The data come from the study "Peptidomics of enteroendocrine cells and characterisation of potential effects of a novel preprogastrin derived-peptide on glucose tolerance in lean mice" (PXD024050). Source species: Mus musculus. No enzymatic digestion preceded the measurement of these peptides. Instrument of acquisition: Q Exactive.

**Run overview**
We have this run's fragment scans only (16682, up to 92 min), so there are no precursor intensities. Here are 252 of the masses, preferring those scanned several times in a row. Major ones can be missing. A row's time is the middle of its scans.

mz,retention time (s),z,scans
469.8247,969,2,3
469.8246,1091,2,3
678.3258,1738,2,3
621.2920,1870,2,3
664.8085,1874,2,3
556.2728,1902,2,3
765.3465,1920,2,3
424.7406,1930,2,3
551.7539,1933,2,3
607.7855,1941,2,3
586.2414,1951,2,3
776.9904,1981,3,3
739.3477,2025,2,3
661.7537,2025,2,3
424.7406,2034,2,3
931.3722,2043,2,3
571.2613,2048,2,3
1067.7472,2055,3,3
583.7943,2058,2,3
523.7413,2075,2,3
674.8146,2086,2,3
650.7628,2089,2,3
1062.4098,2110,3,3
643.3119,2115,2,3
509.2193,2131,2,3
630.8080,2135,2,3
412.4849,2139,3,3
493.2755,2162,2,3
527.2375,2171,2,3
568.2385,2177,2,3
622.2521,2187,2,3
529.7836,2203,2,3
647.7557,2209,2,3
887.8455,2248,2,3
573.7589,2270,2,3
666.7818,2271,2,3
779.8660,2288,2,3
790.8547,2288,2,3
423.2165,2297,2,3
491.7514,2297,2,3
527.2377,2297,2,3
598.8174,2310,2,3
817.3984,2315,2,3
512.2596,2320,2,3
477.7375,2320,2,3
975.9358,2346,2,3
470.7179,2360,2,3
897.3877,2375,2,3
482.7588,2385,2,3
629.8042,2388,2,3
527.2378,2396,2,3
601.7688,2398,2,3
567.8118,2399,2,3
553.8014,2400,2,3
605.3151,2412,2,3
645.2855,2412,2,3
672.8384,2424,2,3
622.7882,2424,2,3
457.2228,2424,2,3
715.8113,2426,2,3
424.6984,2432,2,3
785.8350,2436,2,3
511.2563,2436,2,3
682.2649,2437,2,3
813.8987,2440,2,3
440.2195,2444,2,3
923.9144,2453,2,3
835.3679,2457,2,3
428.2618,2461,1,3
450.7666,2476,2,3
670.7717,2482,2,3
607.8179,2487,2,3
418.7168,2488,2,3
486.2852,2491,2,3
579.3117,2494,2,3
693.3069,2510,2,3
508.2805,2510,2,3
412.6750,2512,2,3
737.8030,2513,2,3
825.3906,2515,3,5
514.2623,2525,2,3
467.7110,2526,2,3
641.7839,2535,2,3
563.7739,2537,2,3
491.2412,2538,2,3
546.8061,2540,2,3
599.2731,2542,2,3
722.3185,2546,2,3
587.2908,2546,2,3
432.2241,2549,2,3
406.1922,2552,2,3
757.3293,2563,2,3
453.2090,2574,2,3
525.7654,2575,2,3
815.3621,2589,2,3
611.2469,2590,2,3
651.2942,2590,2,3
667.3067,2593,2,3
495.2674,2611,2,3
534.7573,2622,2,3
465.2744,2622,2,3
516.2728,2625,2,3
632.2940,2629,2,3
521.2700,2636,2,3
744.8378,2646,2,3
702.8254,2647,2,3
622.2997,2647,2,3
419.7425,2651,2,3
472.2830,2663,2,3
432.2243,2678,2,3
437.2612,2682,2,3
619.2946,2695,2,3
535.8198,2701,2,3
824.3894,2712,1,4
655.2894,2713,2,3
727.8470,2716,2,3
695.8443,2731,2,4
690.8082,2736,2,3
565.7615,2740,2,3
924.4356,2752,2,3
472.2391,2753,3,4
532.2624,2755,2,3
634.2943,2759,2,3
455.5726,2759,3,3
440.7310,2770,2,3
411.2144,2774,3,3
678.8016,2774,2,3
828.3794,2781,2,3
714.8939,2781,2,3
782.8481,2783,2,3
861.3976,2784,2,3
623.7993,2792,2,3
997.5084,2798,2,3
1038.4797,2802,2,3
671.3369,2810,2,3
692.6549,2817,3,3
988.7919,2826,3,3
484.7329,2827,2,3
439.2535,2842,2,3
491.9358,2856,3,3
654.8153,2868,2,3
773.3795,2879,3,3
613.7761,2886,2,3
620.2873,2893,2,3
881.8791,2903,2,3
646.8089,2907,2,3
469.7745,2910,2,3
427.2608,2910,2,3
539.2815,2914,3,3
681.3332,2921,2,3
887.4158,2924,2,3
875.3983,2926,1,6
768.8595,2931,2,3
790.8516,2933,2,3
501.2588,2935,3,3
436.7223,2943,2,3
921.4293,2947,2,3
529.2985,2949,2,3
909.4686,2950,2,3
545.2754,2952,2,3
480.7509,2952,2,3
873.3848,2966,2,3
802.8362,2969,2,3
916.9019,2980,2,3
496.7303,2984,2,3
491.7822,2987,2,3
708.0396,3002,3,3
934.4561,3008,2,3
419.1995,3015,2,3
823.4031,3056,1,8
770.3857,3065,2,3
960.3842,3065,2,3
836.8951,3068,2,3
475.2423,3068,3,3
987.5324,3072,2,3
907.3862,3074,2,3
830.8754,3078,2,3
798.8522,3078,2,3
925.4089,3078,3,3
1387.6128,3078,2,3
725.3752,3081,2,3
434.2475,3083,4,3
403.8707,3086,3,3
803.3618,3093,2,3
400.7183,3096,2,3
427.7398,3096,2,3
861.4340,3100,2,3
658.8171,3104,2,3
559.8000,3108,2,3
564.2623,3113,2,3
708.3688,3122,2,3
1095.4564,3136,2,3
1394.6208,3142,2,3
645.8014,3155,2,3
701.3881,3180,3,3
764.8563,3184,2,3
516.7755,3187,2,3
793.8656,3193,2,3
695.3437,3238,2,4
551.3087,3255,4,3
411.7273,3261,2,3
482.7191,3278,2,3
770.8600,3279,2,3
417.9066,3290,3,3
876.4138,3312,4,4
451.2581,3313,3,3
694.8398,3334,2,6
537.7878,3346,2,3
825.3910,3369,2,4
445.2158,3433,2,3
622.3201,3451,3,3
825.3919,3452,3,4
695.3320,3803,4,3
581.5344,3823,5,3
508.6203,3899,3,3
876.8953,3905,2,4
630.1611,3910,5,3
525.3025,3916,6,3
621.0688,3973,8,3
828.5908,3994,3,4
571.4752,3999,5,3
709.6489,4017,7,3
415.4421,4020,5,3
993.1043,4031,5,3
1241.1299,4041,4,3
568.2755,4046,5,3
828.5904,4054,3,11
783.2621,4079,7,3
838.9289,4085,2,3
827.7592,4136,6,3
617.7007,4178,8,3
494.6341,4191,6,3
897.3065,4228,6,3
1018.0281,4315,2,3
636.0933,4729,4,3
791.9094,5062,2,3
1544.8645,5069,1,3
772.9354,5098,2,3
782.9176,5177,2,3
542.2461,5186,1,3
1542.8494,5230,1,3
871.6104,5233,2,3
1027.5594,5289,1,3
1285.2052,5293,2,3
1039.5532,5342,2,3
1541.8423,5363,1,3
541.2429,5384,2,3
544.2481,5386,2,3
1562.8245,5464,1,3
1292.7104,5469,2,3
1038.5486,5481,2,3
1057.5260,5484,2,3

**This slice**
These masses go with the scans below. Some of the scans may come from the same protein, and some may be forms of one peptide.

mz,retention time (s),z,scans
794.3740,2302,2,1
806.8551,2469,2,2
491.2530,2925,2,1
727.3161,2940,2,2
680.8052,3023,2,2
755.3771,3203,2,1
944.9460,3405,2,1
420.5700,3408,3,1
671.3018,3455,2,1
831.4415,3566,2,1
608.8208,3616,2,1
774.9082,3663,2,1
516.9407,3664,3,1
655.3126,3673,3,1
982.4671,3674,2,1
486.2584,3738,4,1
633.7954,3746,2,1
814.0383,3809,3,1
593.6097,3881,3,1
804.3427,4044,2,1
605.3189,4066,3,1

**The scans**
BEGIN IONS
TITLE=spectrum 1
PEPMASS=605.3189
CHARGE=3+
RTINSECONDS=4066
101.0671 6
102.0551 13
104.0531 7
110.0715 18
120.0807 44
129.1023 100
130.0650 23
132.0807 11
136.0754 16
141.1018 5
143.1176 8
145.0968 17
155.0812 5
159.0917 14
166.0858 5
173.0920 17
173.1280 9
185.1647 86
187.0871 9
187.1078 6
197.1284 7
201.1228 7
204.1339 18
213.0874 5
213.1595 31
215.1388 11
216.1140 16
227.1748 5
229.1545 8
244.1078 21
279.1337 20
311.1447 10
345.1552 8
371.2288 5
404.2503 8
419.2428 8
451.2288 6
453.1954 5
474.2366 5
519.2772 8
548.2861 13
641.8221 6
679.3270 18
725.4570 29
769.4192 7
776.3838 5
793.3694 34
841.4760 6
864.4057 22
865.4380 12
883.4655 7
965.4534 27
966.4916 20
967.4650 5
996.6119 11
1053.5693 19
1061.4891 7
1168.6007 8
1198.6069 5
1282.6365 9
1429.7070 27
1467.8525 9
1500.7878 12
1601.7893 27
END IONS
What it could be: {"VITAFNDGLNHLDSLKG": "firm, 99%"}
Assigned peaks:
204.1339	y2
404.2503	y4
519.2772	y5
769.4192	y7
883.4655	y8
1053.5693	y10
1168.6007	y11
1282.6365	y12
641.8221	y12++
1429.7070	y13
1601.7893	y15
213.1595	b2
187.1078	y2-NH3
185.1647	a2
110.0715	Imm-H
120.0807	Imm-F

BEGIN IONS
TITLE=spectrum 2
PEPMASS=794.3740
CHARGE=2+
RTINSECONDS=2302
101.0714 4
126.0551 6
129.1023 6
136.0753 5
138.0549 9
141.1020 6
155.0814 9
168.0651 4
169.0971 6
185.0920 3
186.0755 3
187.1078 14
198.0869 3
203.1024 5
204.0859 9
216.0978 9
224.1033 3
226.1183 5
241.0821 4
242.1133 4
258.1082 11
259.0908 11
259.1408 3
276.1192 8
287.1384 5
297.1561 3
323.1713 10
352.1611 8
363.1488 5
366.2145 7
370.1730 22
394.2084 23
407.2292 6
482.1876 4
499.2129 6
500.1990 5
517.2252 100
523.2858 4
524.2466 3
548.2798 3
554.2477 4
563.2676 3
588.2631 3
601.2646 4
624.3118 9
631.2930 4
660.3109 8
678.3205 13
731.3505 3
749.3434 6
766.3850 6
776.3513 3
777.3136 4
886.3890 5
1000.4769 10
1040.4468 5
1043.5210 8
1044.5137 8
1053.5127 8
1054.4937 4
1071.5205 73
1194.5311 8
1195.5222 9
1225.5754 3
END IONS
What it could be: {"APPGAPGPGPGSGAPGSQE": "firm, 99%"}
Assigned peaks:
276.1192	y2
363.1488	y3
517.2252	y5
588.2631	y6
886.3890	y10
1194.5311	y14
169.0971	b2
323.1713	b4
394.2084	b5
548.2798	b7
1000.4769	b13
1071.5205	b14
258.1082	y2-H2O
259.0908	y2-NH3
499.2129	y5-H2O
500.1990	y5-NH3
1053.5127	b14-H2O
141.1020	a2
366.2145	a5
1043.5210	a14
155.0814	PG internal
198.0869	SQ-H2O internal
216.0978	SQ internal
224.1033	PGS-H2O internal
226.1183	PGA internal
242.1133	PGS internal
370.1730	PGSQ internal
101.0714	Imm-Q

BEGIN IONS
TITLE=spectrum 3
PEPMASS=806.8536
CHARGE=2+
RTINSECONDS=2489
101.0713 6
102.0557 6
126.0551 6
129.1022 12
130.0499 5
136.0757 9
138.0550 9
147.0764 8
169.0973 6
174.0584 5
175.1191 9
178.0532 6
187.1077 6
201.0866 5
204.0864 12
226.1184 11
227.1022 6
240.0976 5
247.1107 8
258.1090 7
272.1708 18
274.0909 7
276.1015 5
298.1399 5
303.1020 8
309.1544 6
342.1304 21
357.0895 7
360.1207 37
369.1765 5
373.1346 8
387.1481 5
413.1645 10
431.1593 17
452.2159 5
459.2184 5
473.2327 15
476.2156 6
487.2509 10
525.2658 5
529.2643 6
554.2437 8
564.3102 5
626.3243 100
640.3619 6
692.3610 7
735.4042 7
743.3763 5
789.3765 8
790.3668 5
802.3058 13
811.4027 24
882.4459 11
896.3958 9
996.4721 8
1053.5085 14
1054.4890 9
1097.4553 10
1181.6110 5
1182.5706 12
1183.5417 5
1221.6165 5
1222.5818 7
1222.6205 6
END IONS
What it could be: {"[Acetyl]-MEGAEGNAGQPGPAER": "firm, 99%"}
Assigned peaks:
175.1191	y1
529.2643	y5
626.3243	y6
811.4027	y8
882.4459	y9
996.4721	y10
1053.5085	y11
1182.5706	y12
174.0584	b1
303.1020	b2
360.1207	b3
431.1593	b4
802.3058	b8
169.0973	PA internal
201.0866	AE internal
226.1184	QP internal
240.0976	EGA-H2O internal
258.1090	EGA internal
298.1399	PAE internal
387.1481	EGAE internal
452.2159	PGPAE internal
101.0713	Imm-Q
102.0557	Imm-E

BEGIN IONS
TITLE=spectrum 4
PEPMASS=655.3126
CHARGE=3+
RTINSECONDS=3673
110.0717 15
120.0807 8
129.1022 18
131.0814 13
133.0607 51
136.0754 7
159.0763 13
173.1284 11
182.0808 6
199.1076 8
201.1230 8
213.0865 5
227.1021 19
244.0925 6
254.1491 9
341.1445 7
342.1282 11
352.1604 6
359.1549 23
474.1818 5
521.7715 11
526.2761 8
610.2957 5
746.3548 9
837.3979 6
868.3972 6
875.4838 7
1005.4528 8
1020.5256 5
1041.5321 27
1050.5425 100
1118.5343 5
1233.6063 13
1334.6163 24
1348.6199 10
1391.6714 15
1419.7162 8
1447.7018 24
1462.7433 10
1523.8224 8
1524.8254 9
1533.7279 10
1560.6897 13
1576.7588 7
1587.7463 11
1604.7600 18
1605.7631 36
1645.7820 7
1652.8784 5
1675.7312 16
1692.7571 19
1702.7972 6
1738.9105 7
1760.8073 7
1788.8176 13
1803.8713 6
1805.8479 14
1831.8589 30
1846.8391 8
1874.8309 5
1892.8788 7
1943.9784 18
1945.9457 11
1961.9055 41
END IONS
What it could be: {"ASLSELHC[Carbamidomethyl]DKLHVDPEN": "firm, 99%"}
Assigned peaks:
133.0607	y1
359.1549	y3
474.1818	y4
1692.7571	y14
1805.8479	y15
1892.8788	y16
159.0763	b2
1391.6714	b12
1605.7631	b14
1831.8589	b16
244.0925	y2-H2O
341.1445	y3-H2O
342.1282	y3-NH3
1675.7312	y14-NH3
1788.8176	y15-NH3
254.1491	b3-H2O
1587.7463	b14-H2O
131.0814	a2
1803.8713	a16
352.1604	HVD internal
110.0717	Imm-H

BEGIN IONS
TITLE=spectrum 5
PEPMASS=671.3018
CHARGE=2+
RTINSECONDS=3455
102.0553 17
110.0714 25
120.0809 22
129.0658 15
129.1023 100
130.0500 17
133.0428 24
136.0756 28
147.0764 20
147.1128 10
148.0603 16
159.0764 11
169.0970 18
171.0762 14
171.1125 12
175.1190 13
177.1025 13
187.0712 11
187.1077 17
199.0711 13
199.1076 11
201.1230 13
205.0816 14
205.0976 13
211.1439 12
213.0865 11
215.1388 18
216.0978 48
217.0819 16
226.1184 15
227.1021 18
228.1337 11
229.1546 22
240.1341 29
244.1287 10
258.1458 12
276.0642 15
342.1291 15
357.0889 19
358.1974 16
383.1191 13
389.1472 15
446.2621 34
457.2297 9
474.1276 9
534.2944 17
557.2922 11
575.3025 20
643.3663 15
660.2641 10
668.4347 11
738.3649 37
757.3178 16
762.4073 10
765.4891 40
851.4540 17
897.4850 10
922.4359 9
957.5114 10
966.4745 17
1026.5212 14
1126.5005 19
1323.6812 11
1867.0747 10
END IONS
What it could be: {"TNC[Carbamidomethyl]DLYEKLGE": "firm, 99%"}
Assigned peaks:
148.0603	y1
205.0816	y2
446.2621	y4
575.3025	y5
738.3649	y6
851.4540	y7
966.4745	y8
1126.5005	y9
216.0978	b2
130.0500	y1-H2O
187.0712	y2-H2O
557.2922	y5-H2O
199.0711	b2-NH3
474.1276	b4-NH3
389.1472	C[Carbamidomethyl]DL internal
534.2944	LYEK internal
102.0553	Imm-E
133.0428	Imm-C(cam)
136.0756	Imm-Y

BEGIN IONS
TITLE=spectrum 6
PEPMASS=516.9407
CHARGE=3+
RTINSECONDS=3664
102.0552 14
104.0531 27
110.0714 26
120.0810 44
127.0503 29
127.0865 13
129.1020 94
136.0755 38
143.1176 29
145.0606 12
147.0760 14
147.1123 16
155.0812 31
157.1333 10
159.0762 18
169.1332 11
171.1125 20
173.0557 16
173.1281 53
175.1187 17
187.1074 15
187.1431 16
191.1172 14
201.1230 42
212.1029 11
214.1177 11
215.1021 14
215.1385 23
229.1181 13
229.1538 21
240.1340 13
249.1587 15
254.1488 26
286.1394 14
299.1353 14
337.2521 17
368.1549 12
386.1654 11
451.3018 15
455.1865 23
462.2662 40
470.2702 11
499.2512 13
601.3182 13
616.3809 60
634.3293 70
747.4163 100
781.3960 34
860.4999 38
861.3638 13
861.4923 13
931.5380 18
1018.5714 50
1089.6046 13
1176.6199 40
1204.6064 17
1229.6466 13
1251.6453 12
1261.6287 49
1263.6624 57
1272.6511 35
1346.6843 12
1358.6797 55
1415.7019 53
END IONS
What it could be: {"GDLSSASAIMGNAKVK": "firm, 99%"}
Assigned peaks:
147.1123	y1
616.3809	y6
747.4163	y7
860.4999	y8
931.5380	y9
1018.5714	y10
1089.6046	y11
1263.6624	y13
173.0557	b2
286.1394	b3
129.1020	y1-H2O
229.1538	y2-NH3
145.0606	a2
104.0531	Imm-M

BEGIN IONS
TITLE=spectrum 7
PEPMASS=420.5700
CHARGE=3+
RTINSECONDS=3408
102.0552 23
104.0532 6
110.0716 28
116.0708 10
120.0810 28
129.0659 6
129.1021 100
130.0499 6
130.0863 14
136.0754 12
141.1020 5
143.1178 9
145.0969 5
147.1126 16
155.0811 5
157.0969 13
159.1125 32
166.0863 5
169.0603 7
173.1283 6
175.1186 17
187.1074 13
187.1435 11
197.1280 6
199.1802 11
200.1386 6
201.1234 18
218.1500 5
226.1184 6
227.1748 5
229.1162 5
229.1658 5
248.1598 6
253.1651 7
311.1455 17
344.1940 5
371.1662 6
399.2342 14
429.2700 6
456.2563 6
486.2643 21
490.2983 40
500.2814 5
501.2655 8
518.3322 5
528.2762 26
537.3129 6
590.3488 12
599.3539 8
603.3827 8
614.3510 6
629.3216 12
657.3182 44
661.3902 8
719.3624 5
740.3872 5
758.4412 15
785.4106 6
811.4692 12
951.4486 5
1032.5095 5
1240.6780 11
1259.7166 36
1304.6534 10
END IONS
What it could be: {"RIEEELGSKAK": "firm, 99%"}
Assigned peaks:
147.1126	y1
218.1500	y2
490.2983	y5
603.3827	y6
399.2342	b3
528.2762	b4
657.3182	b5
129.1021	y1-H2O
130.0863	y1-NH3
200.1386	y2-H2O
201.1234	y2-NH3
253.1651	b2-NH3
500.2814	a4
629.3216	a5
344.1940	GSKA internal
102.0552	Imm-E

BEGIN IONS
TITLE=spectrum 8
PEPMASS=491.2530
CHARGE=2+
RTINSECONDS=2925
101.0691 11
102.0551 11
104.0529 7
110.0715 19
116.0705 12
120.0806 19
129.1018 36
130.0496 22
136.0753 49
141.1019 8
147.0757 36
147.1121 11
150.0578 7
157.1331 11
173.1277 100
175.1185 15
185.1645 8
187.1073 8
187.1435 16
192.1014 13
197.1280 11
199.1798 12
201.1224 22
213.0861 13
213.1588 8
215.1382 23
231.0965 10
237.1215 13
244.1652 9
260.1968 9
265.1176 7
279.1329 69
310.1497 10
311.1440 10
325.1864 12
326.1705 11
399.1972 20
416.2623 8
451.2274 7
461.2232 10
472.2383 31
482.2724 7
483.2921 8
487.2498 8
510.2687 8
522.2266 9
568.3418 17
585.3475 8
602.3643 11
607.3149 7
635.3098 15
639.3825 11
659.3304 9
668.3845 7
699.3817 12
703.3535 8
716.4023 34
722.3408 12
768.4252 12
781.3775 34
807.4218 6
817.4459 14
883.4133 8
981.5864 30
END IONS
What it could be: {"SLATHPDIQ": "good, 95%"}
Assigned peaks:
147.0757	y1
472.2383	y4
781.3775	y7
201.1224	b2
510.2687	b5
607.3149	b6
722.3408	b7
130.0496	y1-NH3
173.1277	a2
244.1652	a3
482.2724	a5
310.1497	ATH internal
326.1705	PDI internal
101.0691	Imm-Q
110.0715	Imm-H

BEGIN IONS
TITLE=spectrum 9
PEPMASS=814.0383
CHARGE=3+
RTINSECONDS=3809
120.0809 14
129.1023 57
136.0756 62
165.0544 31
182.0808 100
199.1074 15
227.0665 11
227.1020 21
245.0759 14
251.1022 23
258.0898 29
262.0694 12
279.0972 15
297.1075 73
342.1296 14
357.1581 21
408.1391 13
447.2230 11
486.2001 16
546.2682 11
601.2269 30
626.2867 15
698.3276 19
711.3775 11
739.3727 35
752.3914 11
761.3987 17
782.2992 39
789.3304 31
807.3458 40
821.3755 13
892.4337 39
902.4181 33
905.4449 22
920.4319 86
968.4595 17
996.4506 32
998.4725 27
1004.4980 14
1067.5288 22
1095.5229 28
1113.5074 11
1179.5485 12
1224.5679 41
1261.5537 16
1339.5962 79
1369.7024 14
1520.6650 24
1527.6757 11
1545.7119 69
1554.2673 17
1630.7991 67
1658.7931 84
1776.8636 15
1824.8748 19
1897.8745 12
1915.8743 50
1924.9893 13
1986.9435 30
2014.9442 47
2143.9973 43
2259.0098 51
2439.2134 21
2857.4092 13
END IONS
What it could be: {"VGTKC[Carbamidomethyl]C[Carbamidomethyl]TLPEDQRLPC[Carbamidomethyl]VEDY": "firm, 99%"}
Assigned peaks:
182.0808	y1
297.1075	y2
782.2992	y6
1179.5485	y9
1520.6650	y12
546.2682	b5
807.3458	b7
920.4319	b8
1261.5537	b11
1545.7119	b13
1658.7931	b14
1915.8743	b16
2014.9442	b17
2143.9973	b18
2259.0098	b19
279.0972	y2-H2O
408.1391	y3-H2O
789.3304	b7-H2O
902.4181	b8-H2O
1897.8745	b16-H2O
129.1023	a2
892.4337	a8
1630.7991	a14
1986.9435	a17
199.1074	PE-CO internal
227.0665	ED-H2O internal
227.1020	PE internal
245.0759	ED internal
258.0898	PC[Carbamidomethyl] internal
342.1296	PED internal
357.1581	PC[Carbamidomethyl]V internal
486.2001	PC[Carbamidomethyl]VE internal
601.2269	PC[Carbamidomethyl]VED internal
626.2867	PEDQR internal
739.3727	PEDQRL internal
136.0756	Imm-Y

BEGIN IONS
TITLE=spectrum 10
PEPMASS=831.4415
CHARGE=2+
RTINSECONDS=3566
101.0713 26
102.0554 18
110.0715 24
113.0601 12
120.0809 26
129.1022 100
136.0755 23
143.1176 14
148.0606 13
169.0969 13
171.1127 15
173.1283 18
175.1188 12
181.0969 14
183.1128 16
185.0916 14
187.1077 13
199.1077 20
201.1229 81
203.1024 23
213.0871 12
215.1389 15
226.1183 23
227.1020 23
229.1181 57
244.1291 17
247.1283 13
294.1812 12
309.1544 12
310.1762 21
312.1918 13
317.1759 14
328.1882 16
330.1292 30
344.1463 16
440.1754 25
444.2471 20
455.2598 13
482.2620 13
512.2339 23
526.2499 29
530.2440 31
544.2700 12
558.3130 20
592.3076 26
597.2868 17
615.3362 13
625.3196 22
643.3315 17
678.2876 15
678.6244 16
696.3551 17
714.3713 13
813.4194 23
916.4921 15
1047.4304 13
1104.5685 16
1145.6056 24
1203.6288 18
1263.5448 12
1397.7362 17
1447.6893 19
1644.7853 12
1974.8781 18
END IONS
What it could be: {"YTQKAPQVSTPTLVE": "good, 90%"}
Assigned peaks:
148.0606	y1
247.1283	y2
558.3130	y5
592.3076	b5
916.4921	b8
1104.5685	b10
229.1181	y2-H2O
544.2700	b10-NH3++
643.3315	b12-NH3++
101.0713	Imm-Q
102.0554	Imm-E
136.0755	Imm-Y

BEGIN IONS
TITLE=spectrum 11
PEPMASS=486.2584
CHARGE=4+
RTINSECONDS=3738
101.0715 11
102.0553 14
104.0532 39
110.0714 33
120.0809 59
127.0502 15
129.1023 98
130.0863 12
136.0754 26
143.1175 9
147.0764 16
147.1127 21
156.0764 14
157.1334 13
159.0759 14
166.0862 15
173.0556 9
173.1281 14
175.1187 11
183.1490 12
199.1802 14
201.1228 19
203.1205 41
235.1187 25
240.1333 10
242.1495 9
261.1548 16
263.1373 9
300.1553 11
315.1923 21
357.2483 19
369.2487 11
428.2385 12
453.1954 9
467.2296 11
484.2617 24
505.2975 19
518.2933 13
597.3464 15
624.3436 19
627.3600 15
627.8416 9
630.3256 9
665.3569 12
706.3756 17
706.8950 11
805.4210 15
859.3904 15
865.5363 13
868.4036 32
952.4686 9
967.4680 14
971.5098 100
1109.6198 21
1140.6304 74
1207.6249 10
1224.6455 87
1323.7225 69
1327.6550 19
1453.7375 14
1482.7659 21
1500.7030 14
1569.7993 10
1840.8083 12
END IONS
Compared with scan 6, this peptide measures about 393.20 Da heavier. The peaks in common include scan 6's b2 and y1. Moved by the same mass: that scan's y7 to 1140.6304 (y11 here).
What it could be: {"GDLSSASAIMGNAKVKAHGK": "good, 90%"}
Assigned peaks:
147.1127	y1
505.2975	y10++
1140.6304	y11
627.3600	y12++
173.0556	b2
129.1023	y1-H2O
130.0863	y1-NH3
971.5098	precursor++
104.0532	Imm-M
110.0714	Imm-H

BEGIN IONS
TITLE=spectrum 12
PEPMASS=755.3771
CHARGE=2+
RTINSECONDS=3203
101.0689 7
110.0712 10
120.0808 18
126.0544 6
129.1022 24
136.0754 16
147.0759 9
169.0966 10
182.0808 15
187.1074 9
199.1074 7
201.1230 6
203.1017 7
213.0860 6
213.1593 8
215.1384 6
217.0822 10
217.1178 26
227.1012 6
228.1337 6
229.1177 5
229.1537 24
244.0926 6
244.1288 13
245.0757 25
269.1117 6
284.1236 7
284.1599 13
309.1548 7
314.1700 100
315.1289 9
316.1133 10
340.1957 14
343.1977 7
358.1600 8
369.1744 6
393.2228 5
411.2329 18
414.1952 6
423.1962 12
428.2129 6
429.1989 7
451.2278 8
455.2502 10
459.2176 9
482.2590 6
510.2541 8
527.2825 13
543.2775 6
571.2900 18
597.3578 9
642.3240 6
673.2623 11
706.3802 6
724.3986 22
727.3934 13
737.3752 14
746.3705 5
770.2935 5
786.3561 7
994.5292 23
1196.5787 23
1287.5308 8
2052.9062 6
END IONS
What it could be: {"DEIDEALPNKAPPT": "good, 90%"}
Assigned peaks:
217.1178	y2
314.1700	y3
724.3986	y7
245.0757	b2
358.1600	b3
673.2623	b6
786.3561	b7
1196.5787	b11
199.1074	y2-H2O
706.3802	y7-H2O
217.0822	a2
746.3705	precursor-H2O++
316.1133	DEA internal
340.1957	PNK internal
411.2329	PNKA internal
429.1989	IDEA internal

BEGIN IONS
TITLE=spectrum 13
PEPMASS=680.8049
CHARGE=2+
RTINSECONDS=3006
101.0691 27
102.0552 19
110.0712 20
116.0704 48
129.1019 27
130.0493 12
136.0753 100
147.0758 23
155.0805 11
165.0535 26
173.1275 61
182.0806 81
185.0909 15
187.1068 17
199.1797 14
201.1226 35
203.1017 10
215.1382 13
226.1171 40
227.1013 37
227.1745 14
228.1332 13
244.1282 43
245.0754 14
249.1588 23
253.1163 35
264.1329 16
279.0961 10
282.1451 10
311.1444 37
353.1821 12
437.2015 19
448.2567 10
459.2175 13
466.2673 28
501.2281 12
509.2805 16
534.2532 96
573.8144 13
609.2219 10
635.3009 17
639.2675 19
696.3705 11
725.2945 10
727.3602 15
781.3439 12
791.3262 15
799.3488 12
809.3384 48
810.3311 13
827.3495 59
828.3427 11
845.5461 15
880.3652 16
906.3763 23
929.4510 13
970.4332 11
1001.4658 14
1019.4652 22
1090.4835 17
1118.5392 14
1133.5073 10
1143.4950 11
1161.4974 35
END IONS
What it could be: {"SLEGDHSTPPSAY": "firm, 99%"}
Assigned peaks:
182.0806	y1
253.1163	y2
437.2015	y4
534.2532	y5
635.3009	y6
201.1226	b2
639.2675	b6
827.3495	b8
809.3384	b8-H2O
1090.4835	b11-H2O
173.1275	a2
185.0909	PS internal
264.1329	PPS-H2O internal
282.1451	PPS internal
353.1821	PPSA internal
102.0552	Imm-E
110.0712	Imm-H
136.0753	Imm-Y

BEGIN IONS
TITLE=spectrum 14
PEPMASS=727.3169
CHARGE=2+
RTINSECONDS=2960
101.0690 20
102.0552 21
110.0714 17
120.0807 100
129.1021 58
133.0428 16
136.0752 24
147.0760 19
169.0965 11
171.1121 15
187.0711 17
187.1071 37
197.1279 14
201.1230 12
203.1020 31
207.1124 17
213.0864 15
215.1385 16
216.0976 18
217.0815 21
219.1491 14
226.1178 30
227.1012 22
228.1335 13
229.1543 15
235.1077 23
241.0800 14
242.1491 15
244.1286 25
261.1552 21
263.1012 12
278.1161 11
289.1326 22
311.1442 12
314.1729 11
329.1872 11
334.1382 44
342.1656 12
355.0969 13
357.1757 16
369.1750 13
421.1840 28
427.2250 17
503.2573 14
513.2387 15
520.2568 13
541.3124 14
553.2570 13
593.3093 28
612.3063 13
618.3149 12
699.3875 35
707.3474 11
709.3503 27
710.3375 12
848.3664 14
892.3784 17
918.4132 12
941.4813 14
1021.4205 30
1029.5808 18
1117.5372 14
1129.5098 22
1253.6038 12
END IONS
What it could be: {"ADFVEDQEVC[Carbamidomethyl]KN": "firm, 99%"}
Assigned peaks:
261.1552	y2
421.1840	y3
520.2568	y4
892.3784	y7
1021.4205	y8
187.0711	b2
334.1382	b3
244.1286	y2-NH3
357.1757	QEV internal
101.0690	Imm-Q
102.0552	Imm-E
120.0807	Imm-F
133.0428	Imm-C(cam)

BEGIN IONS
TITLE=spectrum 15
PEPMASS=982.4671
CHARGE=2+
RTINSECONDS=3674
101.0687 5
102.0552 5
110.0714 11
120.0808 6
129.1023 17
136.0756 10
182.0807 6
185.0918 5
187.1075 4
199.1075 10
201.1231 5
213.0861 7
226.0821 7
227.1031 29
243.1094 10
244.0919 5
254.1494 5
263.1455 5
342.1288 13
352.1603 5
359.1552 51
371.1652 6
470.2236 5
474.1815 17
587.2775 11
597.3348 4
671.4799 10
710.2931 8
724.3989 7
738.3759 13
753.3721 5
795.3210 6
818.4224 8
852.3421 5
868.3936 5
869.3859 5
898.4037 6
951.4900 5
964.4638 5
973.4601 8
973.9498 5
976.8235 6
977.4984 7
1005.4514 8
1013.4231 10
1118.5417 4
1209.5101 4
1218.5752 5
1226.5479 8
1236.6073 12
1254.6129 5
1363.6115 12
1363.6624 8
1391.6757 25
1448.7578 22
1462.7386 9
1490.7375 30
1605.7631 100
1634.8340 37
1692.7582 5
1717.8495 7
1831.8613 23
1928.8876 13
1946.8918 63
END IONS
The same neutral mass as scan 4, at another charge and at about the same time. Recurring here: that scan's b12, b14, b16, y3, y4 and y14.
What it could be: {"ASLSELHC[Carbamidomethyl]DKLHVDPEN": "firm, 99%"}
Assigned peaks:
359.1552	y3
474.1815	y4
951.4900	y8
1226.5479	y10
1363.6115	y11
1692.7582	y14
738.3759	b7
898.4037	b8
1254.6129	b11
1391.6757	b12
1490.7375	b13
1605.7631	b14
1831.8613	b16
244.0919	y2-H2O
342.1288	y3-NH3
1209.5101	y10-NH3
254.1494	b3-H2O
470.2236	b5-H2O
1236.6073	b11-H2O
1462.7386	a13
973.4601	precursor-H2O++
973.9498	precursor-NH3++
185.0918	DP-CO internal
199.1075	PE-CO internal
201.1231	SL internal
213.0861	DP internal
227.1031	PE internal
352.1603	HVD internal
102.0552	Imm-E
110.0714	Imm-H

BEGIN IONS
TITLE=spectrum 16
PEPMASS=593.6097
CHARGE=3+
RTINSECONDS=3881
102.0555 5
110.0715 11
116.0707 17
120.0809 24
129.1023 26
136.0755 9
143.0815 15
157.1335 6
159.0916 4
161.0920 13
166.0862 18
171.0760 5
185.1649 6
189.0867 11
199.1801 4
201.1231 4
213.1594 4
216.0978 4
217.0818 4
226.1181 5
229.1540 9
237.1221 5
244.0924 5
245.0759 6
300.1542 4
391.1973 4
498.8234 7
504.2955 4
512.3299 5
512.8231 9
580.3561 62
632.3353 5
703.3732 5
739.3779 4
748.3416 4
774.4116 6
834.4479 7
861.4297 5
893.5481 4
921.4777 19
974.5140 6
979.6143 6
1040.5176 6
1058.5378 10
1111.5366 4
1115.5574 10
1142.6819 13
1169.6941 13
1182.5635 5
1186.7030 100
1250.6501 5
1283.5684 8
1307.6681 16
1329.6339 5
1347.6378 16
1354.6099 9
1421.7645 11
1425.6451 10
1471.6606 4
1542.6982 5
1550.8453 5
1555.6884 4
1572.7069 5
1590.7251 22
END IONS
What it could be: {"STNETMGHSADRLAAAF": "firm, 99%"}
Assigned peaks:
166.0862	y1
237.1221	y2
834.4479	y8
921.4777	y9
1058.5378	y10
1115.5574	y11
1347.6378	y13
1590.7251	y15
189.0867	b2
1471.6606	b14
1542.6982	b15
1040.5176	y10-H2O
1329.6339	y13-H2O
1572.7069	y15-H2O
171.0760	b2-H2O
161.0920	a2
102.0555	Imm-E
110.0715	Imm-H
120.0809	Imm-F

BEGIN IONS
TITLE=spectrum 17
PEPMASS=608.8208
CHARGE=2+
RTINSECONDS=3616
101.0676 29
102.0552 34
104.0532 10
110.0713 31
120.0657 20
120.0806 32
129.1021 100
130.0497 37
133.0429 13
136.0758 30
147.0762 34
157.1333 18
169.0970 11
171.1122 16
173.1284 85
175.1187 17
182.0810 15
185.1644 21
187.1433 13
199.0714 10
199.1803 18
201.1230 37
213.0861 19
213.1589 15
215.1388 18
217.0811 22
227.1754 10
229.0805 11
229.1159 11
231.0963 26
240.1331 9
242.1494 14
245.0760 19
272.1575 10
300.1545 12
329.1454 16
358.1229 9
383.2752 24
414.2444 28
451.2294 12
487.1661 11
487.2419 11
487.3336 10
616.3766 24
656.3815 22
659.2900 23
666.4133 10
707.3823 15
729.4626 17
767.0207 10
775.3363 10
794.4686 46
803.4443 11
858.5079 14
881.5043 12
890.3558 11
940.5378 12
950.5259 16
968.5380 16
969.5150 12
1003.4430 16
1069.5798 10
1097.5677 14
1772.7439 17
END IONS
What it could be: {"ILRPWQSSET": "firm, 98%"}
Assigned peaks:
120.0657	y1
227.1754	b2
383.2752	b3
666.4133	b5
794.4686	b6
881.5043	b7
968.5380	b8
1097.5677	b9
102.0552	y1-H2O
231.0963	y2-H2O
950.5259	b8-H2O
199.1803	a2
940.5378	a8
1069.5798	a9

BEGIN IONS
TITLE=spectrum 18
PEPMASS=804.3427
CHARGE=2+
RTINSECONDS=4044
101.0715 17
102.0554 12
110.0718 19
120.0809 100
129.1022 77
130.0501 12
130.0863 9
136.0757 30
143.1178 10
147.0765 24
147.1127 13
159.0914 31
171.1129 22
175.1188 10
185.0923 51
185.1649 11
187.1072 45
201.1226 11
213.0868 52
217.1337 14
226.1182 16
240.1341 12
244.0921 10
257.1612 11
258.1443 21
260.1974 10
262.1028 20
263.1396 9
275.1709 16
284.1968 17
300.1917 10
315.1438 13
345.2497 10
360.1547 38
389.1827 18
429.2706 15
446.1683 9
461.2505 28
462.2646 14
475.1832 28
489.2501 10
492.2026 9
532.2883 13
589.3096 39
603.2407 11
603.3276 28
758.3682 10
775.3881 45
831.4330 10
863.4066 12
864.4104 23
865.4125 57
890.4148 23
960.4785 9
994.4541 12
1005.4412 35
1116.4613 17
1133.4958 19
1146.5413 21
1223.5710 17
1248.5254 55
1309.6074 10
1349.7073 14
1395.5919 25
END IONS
What it could be: {"DPFDQDDWGAWQK": "firm, 99%"}
Assigned peaks:
147.1127	y1
275.1709	y2
461.2505	y3
532.2883	y4
589.3096	y5
775.3881	y6
890.4148	y7
1005.4412	y8
1133.4958	y9
1248.5254	y10
1395.5919	y11
213.0868	b2
360.1547	b3
475.1832	b4
603.2407	b5
129.1022	y1-H2O
130.0863	y1-NH3
257.1612	y2-H2O
258.1443	y2-NH3
758.3682	y6-NH3
185.0923	a2
244.0921	DQ internal
315.1438	WQ internal
101.0715	Imm-Q
120.0809	Imm-F
159.0914	Imm-W

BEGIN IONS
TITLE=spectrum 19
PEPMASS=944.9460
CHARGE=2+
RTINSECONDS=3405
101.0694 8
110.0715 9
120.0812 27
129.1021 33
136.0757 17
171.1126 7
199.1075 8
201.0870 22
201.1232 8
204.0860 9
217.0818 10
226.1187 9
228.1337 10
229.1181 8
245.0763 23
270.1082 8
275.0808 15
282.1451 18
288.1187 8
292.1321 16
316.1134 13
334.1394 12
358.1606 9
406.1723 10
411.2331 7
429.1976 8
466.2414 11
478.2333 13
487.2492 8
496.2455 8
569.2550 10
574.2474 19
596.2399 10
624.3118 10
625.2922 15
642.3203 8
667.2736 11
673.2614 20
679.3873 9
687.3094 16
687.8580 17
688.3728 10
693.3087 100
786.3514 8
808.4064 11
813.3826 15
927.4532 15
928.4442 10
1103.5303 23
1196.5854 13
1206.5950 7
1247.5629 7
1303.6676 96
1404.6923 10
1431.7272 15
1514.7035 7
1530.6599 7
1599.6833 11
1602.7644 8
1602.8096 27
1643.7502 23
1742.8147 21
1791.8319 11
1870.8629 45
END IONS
Compared with scan 12, this peptide measures about 379.14 Da heavier. The peaks in common include that scan's b2, b3, b6, b7 and b11. Moved by the same mass: scan 12's y3 to 693.3087 (y6 here), y7 to 1103.5303 (y10 here).
What it could be: {"DEIDEALPNKAPPTYDT": "good, 90%"}
Assigned peaks:
693.3087	y6
1103.5303	y10
245.0763	b2
358.1606	b3
673.2614	b6
786.3514	b7
1196.5854	b11
1514.7035	y14-NH3
217.0818	a2
316.1134	DEA internal
411.2331	PNKA internal
429.1976	IDEA internal
574.2474	PPTYD internal
136.0757	Imm-Y

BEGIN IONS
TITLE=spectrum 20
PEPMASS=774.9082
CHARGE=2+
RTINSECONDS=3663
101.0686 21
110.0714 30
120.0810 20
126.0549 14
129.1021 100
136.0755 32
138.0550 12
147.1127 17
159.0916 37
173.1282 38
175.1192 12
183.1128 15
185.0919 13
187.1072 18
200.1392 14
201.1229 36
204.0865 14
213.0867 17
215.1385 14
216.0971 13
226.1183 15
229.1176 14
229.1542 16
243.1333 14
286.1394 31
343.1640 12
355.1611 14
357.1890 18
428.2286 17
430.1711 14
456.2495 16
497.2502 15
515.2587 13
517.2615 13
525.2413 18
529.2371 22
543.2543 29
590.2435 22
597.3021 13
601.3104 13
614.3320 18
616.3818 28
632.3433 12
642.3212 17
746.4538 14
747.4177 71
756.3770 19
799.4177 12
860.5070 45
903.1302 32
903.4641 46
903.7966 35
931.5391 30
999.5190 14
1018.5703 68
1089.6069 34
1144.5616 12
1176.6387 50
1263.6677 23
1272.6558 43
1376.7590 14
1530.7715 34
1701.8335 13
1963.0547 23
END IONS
The same neutral mass as scan 6, in a different charge state and at about the same time. Recurring here: scan 6's y1, y6, y7, y8, y9, y10, y11 and y13.
What it could be: {"GDLSSASAIMGNAKVK": "firm, 99%"}
Assigned peaks:
147.1127	y1
616.3818	y6
747.4177	y7
860.5070	y8
931.5391	y9
1018.5703	y10
1089.6069	y11
1176.6387	y12
1263.6677	y13
632.3433	y13++
1376.7590	y14
286.1394	b3
129.1021	y1-H2O
229.1542	y2-NH3
355.1611	b4-H2O

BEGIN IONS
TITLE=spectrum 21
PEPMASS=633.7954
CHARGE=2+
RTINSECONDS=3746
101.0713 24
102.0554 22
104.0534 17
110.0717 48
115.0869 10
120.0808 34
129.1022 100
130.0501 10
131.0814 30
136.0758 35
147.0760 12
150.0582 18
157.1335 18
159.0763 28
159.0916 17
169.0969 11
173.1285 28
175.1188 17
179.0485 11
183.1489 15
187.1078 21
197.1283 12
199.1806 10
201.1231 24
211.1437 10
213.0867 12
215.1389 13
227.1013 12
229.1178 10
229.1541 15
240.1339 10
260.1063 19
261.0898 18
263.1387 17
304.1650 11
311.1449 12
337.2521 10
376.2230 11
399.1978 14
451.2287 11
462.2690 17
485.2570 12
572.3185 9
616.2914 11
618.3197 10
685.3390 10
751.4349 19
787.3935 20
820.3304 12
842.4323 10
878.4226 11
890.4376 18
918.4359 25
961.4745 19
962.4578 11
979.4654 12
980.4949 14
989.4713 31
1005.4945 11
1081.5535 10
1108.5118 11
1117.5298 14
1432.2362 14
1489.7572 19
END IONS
What it could be: {"SAETLREMAQM": "firm, 99%"}
Assigned peaks:
150.0582	y1
878.4226	y7
979.4654	y8
1108.5118	y9
159.0763	b2
787.3935	b7
918.4359	b8
989.4713	b9
1117.5298	b10
260.1063	y2-H2O
261.0898	y2-NH3
131.0814	a2
890.4376	a8
961.4745	a9
101.0713	Imm-Q
102.0554	Imm-E
104.0534	Imm-M

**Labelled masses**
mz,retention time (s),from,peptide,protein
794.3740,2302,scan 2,APPGAPGPGPGSGAPGSQE,Pabpn1
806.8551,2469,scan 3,[Acetyl]-MEGAEGNAGQPGPAER,Frmd8
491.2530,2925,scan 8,SLATHPDIQ,Cyp3a11 (or a close relative)
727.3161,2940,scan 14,ADFVEDQEVC[Carbamidomethyl]KN,Alb
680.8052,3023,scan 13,SLEGDHSTPPSAY,Anxa2
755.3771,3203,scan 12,DEIDEALPNKAPPT,Cyp3a11
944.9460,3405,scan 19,DEIDEALPNKAPPTYDT,Cyp3a11
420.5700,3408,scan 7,RIEEELGSKAK,Eno1
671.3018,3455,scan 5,TNC[Carbamidomethyl]DLYEKLGE,Alb
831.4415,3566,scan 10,YTQKAPQVSTPTLVE,Alb
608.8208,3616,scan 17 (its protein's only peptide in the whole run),ILRPWQSSET,Sf1 (rests on one peptide)
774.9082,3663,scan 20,GDLSSASAIMGNAKVK,Hbb-bs
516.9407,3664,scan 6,GDLSSASAIMGNAKVK,Hbb-bs
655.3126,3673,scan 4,ASLSELHC[Carbamidomethyl]DKLHVDPEN,Hbb-bs (or a close relative)
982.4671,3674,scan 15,ASLSELHC[Carbamidomethyl]DKLHVDPEN,Hbb-bs (or a close relative)
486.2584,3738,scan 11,GDLSSASAIMGNAKVKAHGK,Hbb-bs
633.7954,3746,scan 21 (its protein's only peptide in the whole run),SAETLREMAQM,Ldb3 (rests on one peptide)
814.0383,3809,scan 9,VGTKC[Carbamidomethyl]C[Carbamidomethyl]TLPEDQRLPC[Carbamidomethyl]VEDY,Alb
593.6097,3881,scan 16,STNETMGHSADRLAAAF,Hadhb
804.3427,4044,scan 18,DPFDQDDWGAWQK,Eno1
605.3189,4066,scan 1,VITAFNDGLNHLDSLKG,Hbb-bs

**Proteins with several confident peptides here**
- Scans 1, 4, 6, 11, 15 and 20: 4 peptides of Beta-globin (Hbb-bs, A8DUK4). These scans cover residues 47-66, 68-84 and 87-103 of its 147 residues. 1 of the peptides could also come from a close relative.
- Scans 5, 9, 10 and 14: 4 peptides of Albumin (Alb, P07724). These scans cover residues 331-342, 414-424, 435-449 and 457-476 of its 608 residues.
- Scans 7 and 18: 2 peptides of Alpha-enolase (Eno1, P17182). These scans cover residues 294-306 and 412-422 of its 434 residues.
- Scans 8, 12 and 19: 3 peptides of Cytochrome P450 3A11 (Cyp3a11, Q64459). These scans cover residues 321-329 and 334-350 of its 504 residues. 1 of the peptides could also come from a close relative.